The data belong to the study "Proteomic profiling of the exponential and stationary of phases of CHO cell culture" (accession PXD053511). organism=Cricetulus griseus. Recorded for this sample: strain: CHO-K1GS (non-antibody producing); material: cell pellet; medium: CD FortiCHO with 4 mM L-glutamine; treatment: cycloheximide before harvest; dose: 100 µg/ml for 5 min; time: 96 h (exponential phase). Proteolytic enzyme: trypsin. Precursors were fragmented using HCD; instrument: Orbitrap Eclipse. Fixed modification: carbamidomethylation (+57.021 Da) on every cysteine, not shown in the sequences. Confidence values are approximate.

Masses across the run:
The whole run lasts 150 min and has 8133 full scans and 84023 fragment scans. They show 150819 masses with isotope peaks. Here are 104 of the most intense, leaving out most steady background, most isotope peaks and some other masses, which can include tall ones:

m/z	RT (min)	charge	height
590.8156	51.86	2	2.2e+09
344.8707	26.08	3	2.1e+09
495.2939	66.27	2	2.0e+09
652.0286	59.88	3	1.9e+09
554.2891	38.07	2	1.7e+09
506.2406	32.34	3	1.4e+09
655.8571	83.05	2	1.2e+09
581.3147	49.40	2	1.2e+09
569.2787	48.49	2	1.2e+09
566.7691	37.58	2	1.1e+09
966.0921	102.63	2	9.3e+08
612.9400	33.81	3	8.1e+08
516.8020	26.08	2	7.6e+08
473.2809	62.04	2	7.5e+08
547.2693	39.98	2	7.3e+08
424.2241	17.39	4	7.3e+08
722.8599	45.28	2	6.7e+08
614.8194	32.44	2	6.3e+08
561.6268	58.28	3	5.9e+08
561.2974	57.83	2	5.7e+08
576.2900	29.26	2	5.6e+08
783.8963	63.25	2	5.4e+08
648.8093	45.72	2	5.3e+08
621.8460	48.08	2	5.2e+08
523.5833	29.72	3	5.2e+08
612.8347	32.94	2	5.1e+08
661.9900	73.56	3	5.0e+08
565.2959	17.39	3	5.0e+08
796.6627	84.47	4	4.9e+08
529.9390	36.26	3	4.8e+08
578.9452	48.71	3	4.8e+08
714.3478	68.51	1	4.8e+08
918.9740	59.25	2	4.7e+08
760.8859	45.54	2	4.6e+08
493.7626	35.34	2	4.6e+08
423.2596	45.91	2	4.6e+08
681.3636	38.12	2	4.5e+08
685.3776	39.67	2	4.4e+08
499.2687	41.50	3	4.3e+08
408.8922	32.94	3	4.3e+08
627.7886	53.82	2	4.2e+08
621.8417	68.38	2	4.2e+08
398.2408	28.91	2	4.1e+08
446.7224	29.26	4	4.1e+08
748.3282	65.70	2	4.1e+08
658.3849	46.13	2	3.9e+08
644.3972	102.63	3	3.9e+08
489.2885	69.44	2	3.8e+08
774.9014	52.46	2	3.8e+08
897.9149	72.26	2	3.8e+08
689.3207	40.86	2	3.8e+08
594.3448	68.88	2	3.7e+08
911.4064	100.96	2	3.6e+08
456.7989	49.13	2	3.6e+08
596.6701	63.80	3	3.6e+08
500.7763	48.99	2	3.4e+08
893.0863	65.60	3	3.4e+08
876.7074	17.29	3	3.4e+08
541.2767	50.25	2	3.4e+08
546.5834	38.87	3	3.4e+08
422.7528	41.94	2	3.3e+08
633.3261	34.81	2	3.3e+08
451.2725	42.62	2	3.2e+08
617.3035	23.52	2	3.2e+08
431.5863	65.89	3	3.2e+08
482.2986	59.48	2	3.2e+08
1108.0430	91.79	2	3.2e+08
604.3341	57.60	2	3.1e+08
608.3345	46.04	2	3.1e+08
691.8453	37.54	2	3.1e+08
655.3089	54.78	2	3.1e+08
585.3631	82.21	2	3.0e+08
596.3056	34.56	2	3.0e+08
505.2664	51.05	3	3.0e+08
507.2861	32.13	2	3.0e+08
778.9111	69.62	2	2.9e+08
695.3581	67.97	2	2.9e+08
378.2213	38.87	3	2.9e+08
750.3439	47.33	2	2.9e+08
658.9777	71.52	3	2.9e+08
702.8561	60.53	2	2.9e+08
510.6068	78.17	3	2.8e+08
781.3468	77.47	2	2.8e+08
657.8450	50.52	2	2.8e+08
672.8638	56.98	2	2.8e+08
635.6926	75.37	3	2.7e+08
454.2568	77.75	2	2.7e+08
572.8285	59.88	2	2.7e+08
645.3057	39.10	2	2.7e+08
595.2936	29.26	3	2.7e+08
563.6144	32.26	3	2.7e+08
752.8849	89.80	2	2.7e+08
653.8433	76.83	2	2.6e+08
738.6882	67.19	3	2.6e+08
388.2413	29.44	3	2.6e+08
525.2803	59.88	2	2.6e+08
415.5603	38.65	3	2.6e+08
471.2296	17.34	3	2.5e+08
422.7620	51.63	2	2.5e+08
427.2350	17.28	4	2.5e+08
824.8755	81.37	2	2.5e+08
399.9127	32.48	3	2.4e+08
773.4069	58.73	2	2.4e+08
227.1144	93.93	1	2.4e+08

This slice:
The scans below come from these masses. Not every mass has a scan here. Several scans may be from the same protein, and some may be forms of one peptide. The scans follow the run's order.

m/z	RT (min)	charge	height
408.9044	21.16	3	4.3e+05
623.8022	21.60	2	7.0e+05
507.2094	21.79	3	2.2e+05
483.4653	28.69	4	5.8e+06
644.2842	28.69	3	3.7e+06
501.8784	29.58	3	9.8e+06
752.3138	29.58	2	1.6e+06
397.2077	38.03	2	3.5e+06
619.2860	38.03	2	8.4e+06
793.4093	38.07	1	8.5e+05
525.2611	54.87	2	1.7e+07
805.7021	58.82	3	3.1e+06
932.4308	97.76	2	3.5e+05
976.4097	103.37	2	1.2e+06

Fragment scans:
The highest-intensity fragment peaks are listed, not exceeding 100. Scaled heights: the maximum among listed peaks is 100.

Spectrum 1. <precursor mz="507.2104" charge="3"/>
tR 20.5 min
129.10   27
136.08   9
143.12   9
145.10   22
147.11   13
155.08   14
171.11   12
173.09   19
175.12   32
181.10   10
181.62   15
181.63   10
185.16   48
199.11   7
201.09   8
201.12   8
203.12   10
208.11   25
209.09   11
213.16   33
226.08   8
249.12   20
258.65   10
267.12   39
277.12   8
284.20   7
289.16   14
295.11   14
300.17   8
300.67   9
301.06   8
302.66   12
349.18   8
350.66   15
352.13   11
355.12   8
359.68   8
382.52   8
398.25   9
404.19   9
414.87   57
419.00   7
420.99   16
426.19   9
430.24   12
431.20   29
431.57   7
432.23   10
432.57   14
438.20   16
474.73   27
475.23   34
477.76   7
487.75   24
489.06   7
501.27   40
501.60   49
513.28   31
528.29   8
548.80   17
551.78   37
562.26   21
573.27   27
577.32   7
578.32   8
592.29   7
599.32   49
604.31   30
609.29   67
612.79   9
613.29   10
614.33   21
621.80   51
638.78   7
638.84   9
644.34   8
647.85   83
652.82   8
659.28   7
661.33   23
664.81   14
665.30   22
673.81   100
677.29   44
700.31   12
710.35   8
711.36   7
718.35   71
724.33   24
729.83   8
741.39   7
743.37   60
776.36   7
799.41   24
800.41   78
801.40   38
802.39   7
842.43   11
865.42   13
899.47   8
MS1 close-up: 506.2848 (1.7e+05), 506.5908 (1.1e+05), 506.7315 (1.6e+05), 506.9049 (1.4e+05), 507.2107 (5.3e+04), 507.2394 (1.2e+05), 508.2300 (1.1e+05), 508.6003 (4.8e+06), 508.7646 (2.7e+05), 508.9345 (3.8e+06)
Candidate: ENQEDGFPM(ox)HDGK
Posterior probability: 0.60
Next best: anything else (confidence 0.40)
Protein: heme oxygenase (biliverdin-producing) (H671_7g18653, A0A061HW86), if the peptide is right
Fragment annotation: 129.10: y1-H2O | 438.20: y4-H2O | 350.66: y6²⁺ | 147.11: y1 | 700.31: y6 | 226.08: b2-H2O | 355.12: b3-NH3

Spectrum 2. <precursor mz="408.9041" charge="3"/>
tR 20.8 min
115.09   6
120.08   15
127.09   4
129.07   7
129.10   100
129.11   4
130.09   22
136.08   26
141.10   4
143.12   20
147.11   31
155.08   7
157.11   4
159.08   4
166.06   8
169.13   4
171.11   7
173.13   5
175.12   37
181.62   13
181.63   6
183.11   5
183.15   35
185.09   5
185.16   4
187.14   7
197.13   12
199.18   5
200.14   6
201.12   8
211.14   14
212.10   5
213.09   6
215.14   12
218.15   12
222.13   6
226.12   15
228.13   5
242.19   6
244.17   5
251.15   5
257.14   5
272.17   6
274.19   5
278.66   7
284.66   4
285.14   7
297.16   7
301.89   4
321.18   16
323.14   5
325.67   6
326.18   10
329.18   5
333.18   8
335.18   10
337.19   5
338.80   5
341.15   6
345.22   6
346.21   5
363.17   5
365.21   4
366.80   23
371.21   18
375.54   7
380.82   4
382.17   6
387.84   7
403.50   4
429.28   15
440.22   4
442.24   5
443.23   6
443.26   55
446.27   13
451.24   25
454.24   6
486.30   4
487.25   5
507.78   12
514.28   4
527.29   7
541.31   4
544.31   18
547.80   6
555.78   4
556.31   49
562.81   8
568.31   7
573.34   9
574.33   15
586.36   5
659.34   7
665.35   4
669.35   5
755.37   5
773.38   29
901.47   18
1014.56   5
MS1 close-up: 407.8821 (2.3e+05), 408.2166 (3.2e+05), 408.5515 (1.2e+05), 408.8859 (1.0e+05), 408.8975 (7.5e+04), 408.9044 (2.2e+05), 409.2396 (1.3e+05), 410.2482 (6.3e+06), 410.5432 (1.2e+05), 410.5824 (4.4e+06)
Candidate: LPLKNDTPQAK
Posterior probability: 0.99
Protein: Zinc finger CCHC domain-containing protein 9 (Zcchc9, G3I7B9)
Fragment annotation: 129.10: y1-H2O | 443.26: y4 | 556.31: y10²⁺ | 183.15: a2 | 147.11: y1 | 773.38: y7 | 451.24: y8²⁺ | 130.09: y1-NH3 | 901.47: y8 | 371.21: y10³⁺ | 544.31: y5 | 211.14: b2 | 507.78: y9²⁺ | 218.15: y2 | 201.12: y2-NH3 | 659.34: y6 | 568.31: internal-PLKND | 527.29: y5-NH3 | 297.16: internal-PQA | 222.13: y4²⁺ | 547.80: y10-NH3²⁺ | 200.14: y2-H2O | 755.37: y7-H2O | 669.35: internal-PLKNDT | 329.18: y3-NH3 | 346.21: y3 | 1014.56: y9

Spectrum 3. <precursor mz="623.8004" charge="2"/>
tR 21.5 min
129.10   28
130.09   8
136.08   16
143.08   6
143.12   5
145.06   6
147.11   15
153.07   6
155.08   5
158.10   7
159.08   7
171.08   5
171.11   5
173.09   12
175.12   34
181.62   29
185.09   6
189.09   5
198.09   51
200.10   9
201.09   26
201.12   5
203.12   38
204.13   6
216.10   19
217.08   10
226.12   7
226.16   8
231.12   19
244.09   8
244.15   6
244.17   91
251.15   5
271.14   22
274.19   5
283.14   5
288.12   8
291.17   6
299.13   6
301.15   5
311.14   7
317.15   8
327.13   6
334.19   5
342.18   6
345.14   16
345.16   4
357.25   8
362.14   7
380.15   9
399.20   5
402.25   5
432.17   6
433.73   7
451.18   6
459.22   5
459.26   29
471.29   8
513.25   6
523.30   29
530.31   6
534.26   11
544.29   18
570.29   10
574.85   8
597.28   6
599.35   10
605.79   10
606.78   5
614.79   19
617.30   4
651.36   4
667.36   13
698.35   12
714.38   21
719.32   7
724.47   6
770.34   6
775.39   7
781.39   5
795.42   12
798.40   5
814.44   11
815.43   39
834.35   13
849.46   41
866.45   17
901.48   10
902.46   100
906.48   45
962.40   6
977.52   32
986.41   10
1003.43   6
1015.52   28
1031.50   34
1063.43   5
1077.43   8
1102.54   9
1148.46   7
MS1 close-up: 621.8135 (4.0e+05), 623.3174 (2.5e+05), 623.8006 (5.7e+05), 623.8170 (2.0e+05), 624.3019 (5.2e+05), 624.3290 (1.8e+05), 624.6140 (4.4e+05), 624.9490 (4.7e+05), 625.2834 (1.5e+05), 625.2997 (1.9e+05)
Candidate: GSAESTDQNLPK
Posterior probability: 0.99
Protein: Zinc finger CCHC domain-containing protein 9 (Zcchc9, G3I7B9)
Fragment annotation: 902.46: y8 | 244.17: y2 | 198.09: b3-H2O | 815.43: y7 | 1031.50: y9 | 129.10: y1-H2O | 714.38: y6 | 614.79: prec-H2O²⁺ | 216.10: b3 | 345.14: b4 | 147.11: y1 | 986.41: b10-NH3 | 599.35: y5 | 1102.54: y10 | 288.12: internal-SAE | 317.15: a4 | 226.16: y2-H2O | 357.25: y3 | 130.09: y1-NH3 | 471.29: y4 | 145.06: b2 | 1003.43: b10 | 327.13: b4-H2O | 432.17: b5 | 798.40: y7-NH3
Looks chimeric with: AAQAGPTQPGPPR/2 at m/z 624.33, with 143.08: b2 | 175.12: y1 | 271.14: b3 | 342.18: b4 | 399.20: b5 | 523.30: y5 | 651.36: y6 | 849.46: y8 | 906.48: y9 | 977.52: y10

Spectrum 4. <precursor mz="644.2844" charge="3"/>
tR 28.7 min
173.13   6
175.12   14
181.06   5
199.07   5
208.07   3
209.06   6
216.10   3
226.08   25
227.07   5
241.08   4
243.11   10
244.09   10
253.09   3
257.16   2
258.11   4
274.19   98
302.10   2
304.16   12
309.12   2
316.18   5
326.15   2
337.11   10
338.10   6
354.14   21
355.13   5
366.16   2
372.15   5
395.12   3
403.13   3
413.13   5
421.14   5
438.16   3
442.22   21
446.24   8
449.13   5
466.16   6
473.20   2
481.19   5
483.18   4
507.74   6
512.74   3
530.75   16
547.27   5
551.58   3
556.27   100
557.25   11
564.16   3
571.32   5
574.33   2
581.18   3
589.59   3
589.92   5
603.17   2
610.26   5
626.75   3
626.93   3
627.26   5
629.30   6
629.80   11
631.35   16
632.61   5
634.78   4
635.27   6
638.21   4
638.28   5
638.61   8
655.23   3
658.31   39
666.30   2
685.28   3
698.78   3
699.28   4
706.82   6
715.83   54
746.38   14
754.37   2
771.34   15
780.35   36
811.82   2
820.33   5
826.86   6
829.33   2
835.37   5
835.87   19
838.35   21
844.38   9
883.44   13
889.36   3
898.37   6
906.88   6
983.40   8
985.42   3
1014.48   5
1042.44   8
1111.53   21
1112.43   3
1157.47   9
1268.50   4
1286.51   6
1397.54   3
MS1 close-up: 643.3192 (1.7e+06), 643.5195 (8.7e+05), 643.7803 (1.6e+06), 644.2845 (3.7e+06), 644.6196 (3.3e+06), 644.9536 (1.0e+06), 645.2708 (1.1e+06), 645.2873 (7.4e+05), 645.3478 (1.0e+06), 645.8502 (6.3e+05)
Candidate: ENQEDGFPMHDGKGDVR
Posterior probability: 0.99
Protein: heme oxygenase (biliverdin-producing) (H671_7g18653, A0A061HW86)
Fragment annotation: 556.27: y10²⁺ | 274.19: y2 | 715.83: y13²⁺ | 658.31: y12²⁺ | 780.35: y14²⁺ | 226.08: b2-H2O | 354.14: b3-H2O | 442.22: y8²⁺ | 1111.53: y10 | 835.87: y15-NH3²⁺ | 631.35: y6 | 771.34: y14-H2O²⁺ | 746.38: y7 | 175.12: y1 | 883.44: y8 | 629.80: y11²⁺ | 243.11: internal-NQ | 244.09: b2 | 844.38: y15²⁺ | 446.24: y4 | 638.61: prec-NH3³⁺ | 507.74: y9²⁺ | 706.82: y13-H2O²⁺ | 355.13: b3-NH3 | 1014.48: y9 | 638.28: prec-H2O³⁺ | 227.07: b2-NH3 | 316.18: y6²⁺ | 547.27: y10-H2O²⁺ | 481.19: internal-PMHD | 835.37: y15-H2O²⁺ | 372.15: b3 | 483.18: b4-H2O | 258.11: internal-QE | 655.23: b6-H2O | 253.09: internal-HD | 216.10: a2 | 666.30: internal-PMHDGK | 574.33: y5 | 829.33: b15²⁺ | 302.10: internal-EDG | 366.16: internal-PMH | 257.16: y2-NH3

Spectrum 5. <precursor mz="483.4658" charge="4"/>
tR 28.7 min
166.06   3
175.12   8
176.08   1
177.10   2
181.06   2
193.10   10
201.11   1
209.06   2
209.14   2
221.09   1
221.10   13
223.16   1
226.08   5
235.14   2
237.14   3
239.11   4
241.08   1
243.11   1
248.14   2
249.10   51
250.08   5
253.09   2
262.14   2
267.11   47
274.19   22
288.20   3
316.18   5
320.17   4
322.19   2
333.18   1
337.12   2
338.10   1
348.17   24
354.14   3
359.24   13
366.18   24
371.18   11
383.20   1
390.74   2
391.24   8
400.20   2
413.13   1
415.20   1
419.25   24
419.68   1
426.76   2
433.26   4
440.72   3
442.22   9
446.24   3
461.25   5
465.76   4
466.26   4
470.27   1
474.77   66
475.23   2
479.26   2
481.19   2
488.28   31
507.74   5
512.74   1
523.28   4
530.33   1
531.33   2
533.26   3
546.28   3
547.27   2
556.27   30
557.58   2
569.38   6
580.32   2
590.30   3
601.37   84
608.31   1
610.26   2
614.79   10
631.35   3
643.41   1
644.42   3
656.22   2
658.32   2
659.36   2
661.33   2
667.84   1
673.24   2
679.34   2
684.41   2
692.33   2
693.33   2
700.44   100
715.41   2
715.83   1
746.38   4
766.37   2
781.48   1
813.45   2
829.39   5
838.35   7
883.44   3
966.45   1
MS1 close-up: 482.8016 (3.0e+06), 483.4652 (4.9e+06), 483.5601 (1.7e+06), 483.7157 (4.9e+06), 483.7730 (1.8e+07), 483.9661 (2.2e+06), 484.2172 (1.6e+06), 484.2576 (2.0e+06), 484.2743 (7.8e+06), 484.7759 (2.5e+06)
Same neutral mass as scan 4, at another charge and at about the same time. Shared peaks include scan 4's y6²⁺, y7, y8, y8²⁺, y9²⁺, y10²⁺, y12²⁺ and y13²⁺.
Candidate: ENQEDGFPMHDGKGDVR
Posterior probability: 0.99
Protein: heme oxygenase (biliverdin-producing) (H671_7g18653, A0A061HW86)
Fragment annotation: 556.27: y10²⁺ | 274.19: y2 | 371.18: y10³⁺ | 442.22: y8²⁺ | 175.12: y1 | 507.74: y9²⁺ | 316.18: y6²⁺ | 226.08: b2-H2O | 746.38: y7 | 631.35: y6 | 883.44: y8 | 446.24: y4 | 354.14: b3-H2O | 658.32: y12²⁺ | 673.24: b6 | 547.27: y10-H2O²⁺ | 656.22: b6-NH3 | 715.83: y13²⁺
Looks chimeric with: EHVIEALR/2 at m/z 483.77, with 267.11: b2 | 288.20: y2 | 359.24: y3 | 366.18: b3 | 479.26: b4 | 488.28: y4 | 601.37: y5 | 608.31: b5 | 679.34: b6 | 700.44: y6

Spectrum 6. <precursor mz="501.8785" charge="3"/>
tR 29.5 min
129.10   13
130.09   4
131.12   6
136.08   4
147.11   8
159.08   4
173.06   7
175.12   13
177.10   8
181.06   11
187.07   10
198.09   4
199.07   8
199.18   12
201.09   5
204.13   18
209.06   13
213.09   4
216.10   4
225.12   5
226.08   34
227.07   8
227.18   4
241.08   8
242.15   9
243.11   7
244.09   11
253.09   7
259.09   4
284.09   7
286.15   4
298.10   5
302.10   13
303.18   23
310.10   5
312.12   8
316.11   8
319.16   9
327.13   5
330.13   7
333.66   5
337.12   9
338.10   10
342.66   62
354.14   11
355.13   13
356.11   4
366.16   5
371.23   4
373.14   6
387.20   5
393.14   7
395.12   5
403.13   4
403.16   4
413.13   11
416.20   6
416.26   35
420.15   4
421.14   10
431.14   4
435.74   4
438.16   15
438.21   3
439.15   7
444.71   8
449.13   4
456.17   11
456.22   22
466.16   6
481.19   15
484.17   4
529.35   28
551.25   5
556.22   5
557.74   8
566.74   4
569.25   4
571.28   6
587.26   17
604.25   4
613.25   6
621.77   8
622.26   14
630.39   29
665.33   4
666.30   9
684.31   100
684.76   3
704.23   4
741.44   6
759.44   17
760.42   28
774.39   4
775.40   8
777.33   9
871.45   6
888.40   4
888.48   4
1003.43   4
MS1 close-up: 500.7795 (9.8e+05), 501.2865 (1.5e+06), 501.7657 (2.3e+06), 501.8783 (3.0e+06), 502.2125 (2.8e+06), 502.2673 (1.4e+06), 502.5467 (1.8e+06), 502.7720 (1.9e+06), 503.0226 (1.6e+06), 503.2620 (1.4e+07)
Against scan 4, this peptide measures about 427.22 Da lighter. Recurring here: that scan's b2. Moved by the same mass: scan 4's y5 to 147.11 (y1 here), y6 to 204.13 (y2 here), y7 to 319.16 (y3 here), y8 to 456.22 (y4 here), y9 to 587.26 (y5 here).
Candidate: ENQEDGFPMHDGK
Posterior probability: 0.99
Protein: heme oxygenase (biliverdin-producing) (H671_7g18653, A0A061HW86)
Fragment annotation: 684.31: y6 | 342.66: y6²⁺ | 226.08: b2-H2O | 456.22: y4 | 204.13: y2 | 587.26: y5 | 481.19: internal-PMHD | 622.26: y11-NH3²⁺ | 302.10: internal-EDG | 129.10: y1-H2O | 355.13: b3-NH3 | 244.09: b2 | 354.14: b3-H2O | 666.30: y6-H2O | 319.16: y3 | 557.74: y10-H2O²⁺ | 444.71: y8²⁺ | 621.77: y11-H2O²⁺ | 147.11: y1 | 227.07: b2-NH3 | 284.09: internal-EDG-H2O | 416.20: y7²⁺ | 333.66: y6-H2O²⁺ | 366.16: internal-PMH | 1003.43: y9 | 888.40: y8 | 566.74: y10²⁺ | 130.09: y1-NH3 | 569.25: y5-H2O | 484.17: b4-NH3 | 216.10: a2 | 438.21: y4-H2O
Looks chimeric with: ENETLIQR/2 at m/z 501.77, with 175.12: y1 | 303.18: y2 | 373.14: b3 | 416.26: y3 | 529.35: y4 | 630.39: y5 | 759.44: y6

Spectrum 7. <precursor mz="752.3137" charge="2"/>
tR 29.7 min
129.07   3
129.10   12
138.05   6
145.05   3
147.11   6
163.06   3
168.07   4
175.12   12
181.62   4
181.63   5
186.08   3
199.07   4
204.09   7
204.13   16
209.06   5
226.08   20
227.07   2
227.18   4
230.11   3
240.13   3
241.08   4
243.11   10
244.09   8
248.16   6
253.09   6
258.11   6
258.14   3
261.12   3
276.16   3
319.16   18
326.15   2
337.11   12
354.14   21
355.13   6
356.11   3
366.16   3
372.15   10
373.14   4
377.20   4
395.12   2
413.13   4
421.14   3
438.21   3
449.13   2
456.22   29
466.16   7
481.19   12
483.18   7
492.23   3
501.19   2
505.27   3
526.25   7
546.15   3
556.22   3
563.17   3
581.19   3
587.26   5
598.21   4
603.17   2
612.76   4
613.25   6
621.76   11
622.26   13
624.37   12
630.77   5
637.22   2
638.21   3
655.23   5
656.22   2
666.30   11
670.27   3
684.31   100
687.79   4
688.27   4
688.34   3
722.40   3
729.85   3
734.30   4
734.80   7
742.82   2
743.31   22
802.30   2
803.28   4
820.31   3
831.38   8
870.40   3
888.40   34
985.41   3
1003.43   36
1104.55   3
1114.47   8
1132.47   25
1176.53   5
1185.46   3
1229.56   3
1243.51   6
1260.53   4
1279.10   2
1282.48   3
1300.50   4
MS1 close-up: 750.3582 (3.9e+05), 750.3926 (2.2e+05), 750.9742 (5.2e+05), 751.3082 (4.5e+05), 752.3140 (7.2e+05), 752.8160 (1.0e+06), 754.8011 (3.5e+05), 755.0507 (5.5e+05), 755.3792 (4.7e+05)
The same neutral mass as scan 6, in a different charge state and at about the same time. Recurring here: that scan's y1, y2, y3, y4, y5, y6, y8 and y9.
Candidate: ENQEDGFPMHDGK
Posterior probability: 0.99
Protein: heme oxygenase (biliverdin-producing) (H671_7g18653, A0A061HW86)
Fragment annotation: 684.31: y6 | 1003.43: y9 | 888.40: y8 | 456.22: y4 | 1132.47: y10 | 743.31: prec-H2O²⁺ | 354.14: b3-H2O | 226.08: b2-H2O | 319.16: y3 | 204.13: y2 | 622.26: y11-NH3²⁺ | 129.10: y1-H2O | 481.19: internal-PMHD | 621.76: y11-H2O²⁺ | 666.30: y6-H2O | 243.11: internal-NQ | 372.15: b3 | 244.09: b2 | 831.38: y7 | 1114.47: y10-H2O | 483.18: b4-H2O | 1243.51: y11-NH3 | 147.11: y1 | 258.11: internal-QE | 355.13: b3-NH3 | 253.09: internal-HD | 587.26: y5 | 630.77: y11²⁺ | 655.23: b6-H2O | 598.21: b5-H2O | 373.14: internal-QED | 1300.50: b11 | 1260.53: y11 | 687.79: y12²⁺ | 803.28: b7-NH3 | 230.11: internal-QE-CO | 366.16: internal-PMH | 438.21: y4-H2O | 820.31: b7 | 985.41: y9-H2O | 1282.48: b11-H2O | 870.40: y8-H2O | 1185.46: b10 | 802.30: b7-H2O | 501.19: b4 | 656.22: b6-NH3 | 227.07: b2-NH3

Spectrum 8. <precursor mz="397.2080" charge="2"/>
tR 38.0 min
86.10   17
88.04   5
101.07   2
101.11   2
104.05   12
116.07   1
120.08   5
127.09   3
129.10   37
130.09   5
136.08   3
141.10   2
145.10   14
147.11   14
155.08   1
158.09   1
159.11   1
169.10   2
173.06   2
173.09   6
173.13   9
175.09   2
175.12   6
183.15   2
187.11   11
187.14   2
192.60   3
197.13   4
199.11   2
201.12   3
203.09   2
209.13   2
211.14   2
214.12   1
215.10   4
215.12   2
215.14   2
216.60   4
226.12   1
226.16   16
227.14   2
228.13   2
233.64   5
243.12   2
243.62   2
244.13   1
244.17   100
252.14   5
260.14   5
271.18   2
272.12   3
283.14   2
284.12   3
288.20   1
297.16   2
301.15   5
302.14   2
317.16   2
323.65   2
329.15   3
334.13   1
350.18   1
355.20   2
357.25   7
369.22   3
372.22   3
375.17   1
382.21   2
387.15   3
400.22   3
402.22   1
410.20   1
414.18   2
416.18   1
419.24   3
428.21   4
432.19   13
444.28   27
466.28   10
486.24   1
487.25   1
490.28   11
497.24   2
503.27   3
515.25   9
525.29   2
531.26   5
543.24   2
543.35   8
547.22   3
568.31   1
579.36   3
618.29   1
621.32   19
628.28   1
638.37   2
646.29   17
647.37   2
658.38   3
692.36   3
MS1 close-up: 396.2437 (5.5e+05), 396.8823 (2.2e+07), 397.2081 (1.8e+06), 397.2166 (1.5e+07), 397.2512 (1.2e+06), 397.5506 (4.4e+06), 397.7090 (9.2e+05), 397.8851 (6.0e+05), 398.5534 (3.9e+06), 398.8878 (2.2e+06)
Candidate: TAMAMLR
Posterior probability: 0.99
Protein: heme oxygenase (biliverdin-producing) (H671_7g18653, A0A061HW86)
Fragment annotation: 621.32: y5 | 86.10: imm(L/I) | 145.10: a2 | 104.05: imm(M) | 490.28: y4 | 173.09: b2 | 175.12: y1 | 692.36: y6 | 419.24: y3 | 271.18: y2-NH3 | 155.08: b2-H2O | 375.17: b4 | 158.09: y1-NH3 | 288.20: y2 | 402.22: y3-NH3
Looks chimeric with: MKGDVDVSLPK/3 at m/z 396.88, with 147.11: y1 | 244.17: y2 | 260.14: b2 | 317.16: b3 | 357.25: y3 | 432.19: b4 | 444.28: y4 | 531.26: b5 | 543.35: y5 | 646.29: b6 | 658.38: y6

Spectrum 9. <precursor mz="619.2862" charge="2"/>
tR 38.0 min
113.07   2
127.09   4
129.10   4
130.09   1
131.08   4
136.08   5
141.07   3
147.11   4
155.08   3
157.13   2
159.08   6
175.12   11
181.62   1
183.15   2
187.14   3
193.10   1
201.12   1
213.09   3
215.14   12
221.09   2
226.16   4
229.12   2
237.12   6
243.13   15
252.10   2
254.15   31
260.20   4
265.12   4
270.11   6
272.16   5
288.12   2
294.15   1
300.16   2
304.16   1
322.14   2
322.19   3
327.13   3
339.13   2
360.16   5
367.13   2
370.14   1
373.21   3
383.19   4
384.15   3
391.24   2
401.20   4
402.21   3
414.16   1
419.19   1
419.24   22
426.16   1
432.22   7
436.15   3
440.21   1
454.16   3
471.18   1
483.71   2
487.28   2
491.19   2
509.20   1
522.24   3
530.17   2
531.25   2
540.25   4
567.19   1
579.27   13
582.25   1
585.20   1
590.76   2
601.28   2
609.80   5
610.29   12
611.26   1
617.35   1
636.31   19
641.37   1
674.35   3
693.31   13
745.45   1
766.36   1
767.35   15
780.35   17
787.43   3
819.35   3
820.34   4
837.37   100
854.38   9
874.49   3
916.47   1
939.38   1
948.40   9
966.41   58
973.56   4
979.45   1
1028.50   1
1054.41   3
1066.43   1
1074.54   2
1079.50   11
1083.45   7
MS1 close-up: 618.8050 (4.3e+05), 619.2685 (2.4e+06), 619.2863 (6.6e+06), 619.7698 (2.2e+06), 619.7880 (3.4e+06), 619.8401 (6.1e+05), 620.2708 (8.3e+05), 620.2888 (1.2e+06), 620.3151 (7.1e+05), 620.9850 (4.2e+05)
Candidate: GTLEGSNCPFR
Posterior probability: 0.99
Protein: heme oxygenase (biliverdin-producing) (H671_7g18653, A0A061HW86)
Fragment annotation: 837.37: y7 | 966.41: y8 | 254.15: b3-H2O | 419.24: y3 | 780.35: y6 | 243.13: internal-LE | 693.31: y5 | 579.27: y4 | 215.14: internal-TL | 175.12: y1 | 1079.50: y9 | 948.40: y8-H2O | 159.08: b2 | 272.16: b3 | 820.34: y7-NH3 | 540.25: y9²⁺ | 401.20: b4 | 383.19: b4-H2O | 131.08: a2 | 187.14: internal-TL-CO | 819.35: y7-H2O | 373.21: a4 | 322.19: y2 | 402.21: y3-NH3 | 141.07: b2-H2O | 300.16: internal-LEG | 531.25: y9-H2O²⁺ | 483.71: y8²⁺ | 440.21: b5-H2O | 419.19: y7²⁺
Looks chimeric with: GPDNSMGFGAER/2 at m/z 619.27, with 155.08: b2 | 270.11: b3 | 304.16: y2 | 384.15: b4 | 432.22: y4 | 471.18: b5 | 636.31: y6 | 767.35: y7 | 854.38: y8 | 1083.45: y10

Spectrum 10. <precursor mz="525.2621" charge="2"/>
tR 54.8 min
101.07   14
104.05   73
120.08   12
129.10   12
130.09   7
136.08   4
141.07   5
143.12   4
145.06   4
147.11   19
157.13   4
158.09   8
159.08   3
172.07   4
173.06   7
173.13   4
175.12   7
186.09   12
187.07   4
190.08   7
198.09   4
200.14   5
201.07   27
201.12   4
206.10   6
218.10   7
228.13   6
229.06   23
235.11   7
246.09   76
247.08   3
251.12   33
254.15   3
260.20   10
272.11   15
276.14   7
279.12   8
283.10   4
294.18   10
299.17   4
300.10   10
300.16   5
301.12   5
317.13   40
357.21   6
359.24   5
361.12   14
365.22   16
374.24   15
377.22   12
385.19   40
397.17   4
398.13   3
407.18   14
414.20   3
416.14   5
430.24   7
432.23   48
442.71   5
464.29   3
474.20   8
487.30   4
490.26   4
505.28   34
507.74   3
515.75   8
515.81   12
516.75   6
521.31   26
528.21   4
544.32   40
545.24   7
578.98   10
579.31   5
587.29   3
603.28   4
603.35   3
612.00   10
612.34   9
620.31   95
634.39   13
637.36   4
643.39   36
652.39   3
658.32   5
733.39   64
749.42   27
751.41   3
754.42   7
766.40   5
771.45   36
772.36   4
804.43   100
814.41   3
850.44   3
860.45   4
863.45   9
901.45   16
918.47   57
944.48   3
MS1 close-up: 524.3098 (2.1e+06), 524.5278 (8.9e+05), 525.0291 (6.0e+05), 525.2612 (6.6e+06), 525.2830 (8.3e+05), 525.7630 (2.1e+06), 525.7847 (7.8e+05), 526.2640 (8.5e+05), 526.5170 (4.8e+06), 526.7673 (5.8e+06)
Candidate: MNALDMNLK
Posterior probability: 0.99
Protein: heme oxygenase (biliverdin-producing) (H671_7g18653, A0A061HW86)
Fragment annotation: 804.43: y7 | 620.31: y5 | 246.09: b2 | 104.05: imm(M) | 733.39: y6 | 918.47: y8 | 317.13: b3 | 505.28: y4 | 229.06: b2-NH3 | 147.11: y1 | 901.45: y8-NH3 | 374.24: y3 | 361.12: internal-DMN | 129.10: y1-H2O | 186.09: internal-NA | 300.10: b3-NH3 | 260.20: y2 | 474.20: internal-LDMN | 158.09: internal-NA-CO | 218.10: a2 | 545.24: b5 | 130.09: y1-NH3 | 357.21: y3-NH3 | 516.75: prec-NH3²⁺ | 228.13: internal-NL | 200.14: internal-NL-CO | 300.16: internal-ALD | 299.17: internal-NAL | 528.21: b5-NH3 | 603.28: y5-NH3 | 414.20: internal-NALD | 247.08: internal-DM
Looks chimeric with: MFQVGQALR/2 at m/z 525.28, with 175.12: y1 | 279.12: b2 | 359.24: y3 | 407.18: b3 | 487.30: y4 | 544.32: y5 | 643.39: y6 | 771.45: y7

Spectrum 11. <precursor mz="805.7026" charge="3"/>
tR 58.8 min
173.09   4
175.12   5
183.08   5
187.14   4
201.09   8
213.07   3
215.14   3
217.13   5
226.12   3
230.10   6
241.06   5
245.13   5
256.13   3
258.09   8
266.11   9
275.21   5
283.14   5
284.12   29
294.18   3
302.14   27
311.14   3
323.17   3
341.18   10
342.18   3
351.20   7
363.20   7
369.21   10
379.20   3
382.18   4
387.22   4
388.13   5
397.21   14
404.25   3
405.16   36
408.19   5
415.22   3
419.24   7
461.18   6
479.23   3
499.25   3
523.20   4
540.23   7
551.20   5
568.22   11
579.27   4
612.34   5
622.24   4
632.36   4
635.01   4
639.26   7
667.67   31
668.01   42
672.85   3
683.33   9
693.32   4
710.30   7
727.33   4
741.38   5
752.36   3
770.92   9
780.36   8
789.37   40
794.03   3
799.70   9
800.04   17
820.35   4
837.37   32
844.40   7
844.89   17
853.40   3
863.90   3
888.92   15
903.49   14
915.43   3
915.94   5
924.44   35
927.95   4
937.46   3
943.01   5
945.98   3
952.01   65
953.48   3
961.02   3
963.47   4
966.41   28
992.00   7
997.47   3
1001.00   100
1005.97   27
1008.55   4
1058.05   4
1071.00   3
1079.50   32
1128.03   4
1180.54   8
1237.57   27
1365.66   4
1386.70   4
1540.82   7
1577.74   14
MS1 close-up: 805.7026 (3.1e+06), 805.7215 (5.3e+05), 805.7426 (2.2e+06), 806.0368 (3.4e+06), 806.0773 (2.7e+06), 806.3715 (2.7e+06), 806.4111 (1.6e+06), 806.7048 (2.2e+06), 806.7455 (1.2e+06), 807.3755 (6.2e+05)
Against scan 9, this peptide measures about 1177.53 Da heavier. Recurring here: scan 9's y1, y3, y4, y5, y7, y8 and y9.
Candidate: CPFYAAQPDKGTLEGSNCPFR
Posterior probability: 0.99
Protein: heme oxygenase (biliverdin-producing) (H671_7g18653, A0A061HW86)
Fragment annotation: 789.37: y14²⁺ | 405.16: b3 | 924.44: y17²⁺ | 837.37: y7 | 1079.50: y9 | 966.41: y8 | 1237.57: y11 | 1005.97: y18²⁺ | 800.04: prec-H2O³⁺+i | 844.89: y15-NH3²⁺ | 888.92: y16²⁺ | 1577.74: y14 | 568.22: b4 | 341.18: internal-PDK | 683.33: y12²⁺ | 799.70: prec-H2O³⁺ | 258.09: b2 | 1180.54: y10 | 844.40: y15-H2O²⁺ | 419.24: y3 | 639.26: b5 | 710.30: b6 | 540.23: a4 | 230.10: a2 | 245.13: internal-PF | 612.34: internal-PDKGTL | 283.14: internal-FY-CO | 915.94: y17-NH3²⁺ | 175.12: y1 | 408.19: internal-PFY | 217.13: internal-PF-CO | 187.14: internal-TL-CO | 579.27: y4 | 1128.03: y20²⁺ | 1365.66: y12 | 693.32: y5 | 820.35: b7-H2O | 382.18: internal-FYA | 479.23: internal-PFYA | 226.12: internal-QP | 1071.00: y19-NH3²⁺ | 215.14: internal-TL | 915.43: y17-H2O²⁺ | 997.47: y18-NH3²⁺ | 752.36: y20³⁺ | 311.14: internal-FY | 499.25: internal-PDKGT | 853.40: y15²⁺

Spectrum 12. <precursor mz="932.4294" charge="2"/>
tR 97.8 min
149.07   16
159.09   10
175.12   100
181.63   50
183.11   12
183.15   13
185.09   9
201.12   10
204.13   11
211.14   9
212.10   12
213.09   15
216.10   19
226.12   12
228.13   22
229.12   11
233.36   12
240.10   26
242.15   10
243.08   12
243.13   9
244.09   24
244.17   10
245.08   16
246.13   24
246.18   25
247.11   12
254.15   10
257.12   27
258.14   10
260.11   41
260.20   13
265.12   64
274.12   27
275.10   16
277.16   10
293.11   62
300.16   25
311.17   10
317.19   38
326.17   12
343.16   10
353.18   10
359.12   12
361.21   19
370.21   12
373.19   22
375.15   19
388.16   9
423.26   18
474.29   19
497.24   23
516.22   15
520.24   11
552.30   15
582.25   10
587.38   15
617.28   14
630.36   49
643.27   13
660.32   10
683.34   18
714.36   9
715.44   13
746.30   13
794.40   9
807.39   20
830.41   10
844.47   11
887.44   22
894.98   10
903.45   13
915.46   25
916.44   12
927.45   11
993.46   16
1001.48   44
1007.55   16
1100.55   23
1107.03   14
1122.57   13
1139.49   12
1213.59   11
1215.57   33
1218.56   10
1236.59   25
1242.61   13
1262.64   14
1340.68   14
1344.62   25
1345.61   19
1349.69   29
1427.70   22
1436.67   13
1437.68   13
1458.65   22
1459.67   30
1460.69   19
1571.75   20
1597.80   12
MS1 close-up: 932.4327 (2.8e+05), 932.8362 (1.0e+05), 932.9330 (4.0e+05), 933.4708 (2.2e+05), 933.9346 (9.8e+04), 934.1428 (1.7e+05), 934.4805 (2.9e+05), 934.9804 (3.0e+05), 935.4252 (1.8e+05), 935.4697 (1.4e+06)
Candidate: EYLNEDVNGFMEYLK
Posterior probability: 0.99
Protein: Zinc finger CCHC domain-containing protein 9 (Zcchc9, G3I7B9)
Fragment annotation: 265.12: a2 | 293.11: b2 | 1001.48: y8 | 1215.57: y10 | 1344.62: y11 | 1100.55: y9 | 1458.65: y12 | 887.44: y7 | 1571.75: y13 | 683.34: y5 | 423.26: y3 | 275.10: b2-H2O | 552.30: y4 | 260.20: y2 | 746.30: b6-H2O | 359.12: internal-NED | 520.24: b4 | 830.41: y6

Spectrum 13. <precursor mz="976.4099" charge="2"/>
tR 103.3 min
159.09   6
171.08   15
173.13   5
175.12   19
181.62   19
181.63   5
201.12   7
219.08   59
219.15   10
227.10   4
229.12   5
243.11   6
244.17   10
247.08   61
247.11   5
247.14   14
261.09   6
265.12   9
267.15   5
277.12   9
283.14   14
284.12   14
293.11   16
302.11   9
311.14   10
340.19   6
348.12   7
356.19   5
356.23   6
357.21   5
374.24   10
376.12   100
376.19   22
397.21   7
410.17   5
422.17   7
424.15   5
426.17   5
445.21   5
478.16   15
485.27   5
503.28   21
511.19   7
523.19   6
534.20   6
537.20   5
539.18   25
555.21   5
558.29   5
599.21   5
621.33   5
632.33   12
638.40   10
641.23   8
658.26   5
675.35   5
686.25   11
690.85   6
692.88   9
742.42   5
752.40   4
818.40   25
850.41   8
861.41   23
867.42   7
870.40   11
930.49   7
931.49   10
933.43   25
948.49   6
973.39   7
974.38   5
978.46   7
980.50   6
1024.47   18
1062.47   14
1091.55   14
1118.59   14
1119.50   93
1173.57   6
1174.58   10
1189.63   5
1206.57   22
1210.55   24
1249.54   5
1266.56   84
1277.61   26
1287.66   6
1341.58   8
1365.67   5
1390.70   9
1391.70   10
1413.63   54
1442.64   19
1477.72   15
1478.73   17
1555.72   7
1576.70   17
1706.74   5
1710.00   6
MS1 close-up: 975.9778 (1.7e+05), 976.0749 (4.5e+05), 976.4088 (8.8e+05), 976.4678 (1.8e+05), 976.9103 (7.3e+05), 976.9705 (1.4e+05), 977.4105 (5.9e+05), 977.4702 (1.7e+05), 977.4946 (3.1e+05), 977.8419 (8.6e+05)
Candidate: DMEYFFGEDWEEQVK
Posterior probability: 0.99
Protein: heme oxygenase (biliverdin-producing) (H671_7g18653, A0A061HW86)
Fragment annotation: 376.12: b3 | 1119.50: y9 | 1266.56: y10 | 247.08: b2 | 219.08: a2 | 1413.63: y11 | 933.43: y7 | 818.40: y6 | 539.18: b4 | 503.28: y4 | 1576.70: y12 | 293.11: internal-EY | 1062.47: y8 | 283.14: internal-YF-CO | 632.33: y5 | 686.25: b5 | 374.24: y3 | 311.14: internal-YF | 302.11: internal-DW | 265.12: internal-EY-CO | 511.19: a4 | 348.12: a3 | 261.09: internal-ME | 356.23: y3-H2O | 159.09: imm(W) | 424.15: internal-MEY | 658.26: a5 | 1249.54: y10-NH3 | 357.21: y3-NH3 | 485.27: y4-H2O
Looks chimeric with: VFEVSLADLQNDEVAFR/2 at m/z 976.50, with 175.12: y1 | 247.14: b2 | 376.19: b3 | 621.33: y5 | 850.41: y7 | 978.46: y8 | 1091.55: y9 | 1206.57: y10 | 1277.61: y11 | 1390.70: y12 | 1477.72: y13

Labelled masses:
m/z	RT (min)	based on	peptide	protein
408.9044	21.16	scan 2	LPLKNDTPQAK	Zcchc9
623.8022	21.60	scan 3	GSAESTDQNLPK	Zcchc9
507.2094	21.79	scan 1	ENQEDGFPM(ox)HDGK (uncertain)	heme oxygenase (biliverdin-producing) (A0A061HW86), if the peptide is right
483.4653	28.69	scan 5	ENQEDGFPMHDGKGDVR	heme oxygenase (biliverdin-producing) (A0A061HW86)
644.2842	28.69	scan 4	ENQEDGFPMHDGKGDVR	heme oxygenase (biliverdin-producing) (A0A061HW86)
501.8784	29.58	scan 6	ENQEDGFPMHDGK	heme oxygenase (biliverdin-producing) (A0A061HW86)
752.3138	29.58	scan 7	ENQEDGFPMHDGK	heme oxygenase (biliverdin-producing) (A0A061HW86)
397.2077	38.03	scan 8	TAMAMLR	heme oxygenase (biliverdin-producing) (A0A061HW86)
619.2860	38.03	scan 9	GTLEGSNCPFR	heme oxygenase (biliverdin-producing) (A0A061HW86)
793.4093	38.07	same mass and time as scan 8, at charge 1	TAMAMLR	heme oxygenase (biliverdin-producing) (A0A061HW86)
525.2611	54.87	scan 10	MNALDMNLK	heme oxygenase (biliverdin-producing) (A0A061HW86)
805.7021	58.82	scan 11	CPFYAAQPDKGTLEGSNCPFR	heme oxygenase (biliverdin-producing) (A0A061HW86)
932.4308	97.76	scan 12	EYLNEDVNGFMEYLK	Zcchc9
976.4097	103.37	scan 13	DMEYFFGEDWEEQVK	heme oxygenase (biliverdin-producing) (A0A061HW86)

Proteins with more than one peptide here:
- Scans 2, 3 and 12: 3 peptides of Zinc finger CCHC domain-containing protein 9 (Zcchc9, G3I7B9). These scans cover residues 27-38, 47-57 and 66-80 of its 271 residues.
- Scans 4, 5, 6, 7, 8, 9, 10, 11 and 13: 7 peptides of heme oxygenase (biliverdin-producing) (H671_7g18653, A0A061HW86). These scans cover residues 144-158, 238-246, 279-295 and 297-324 of its 348 residues. Scan 1 may belong here too.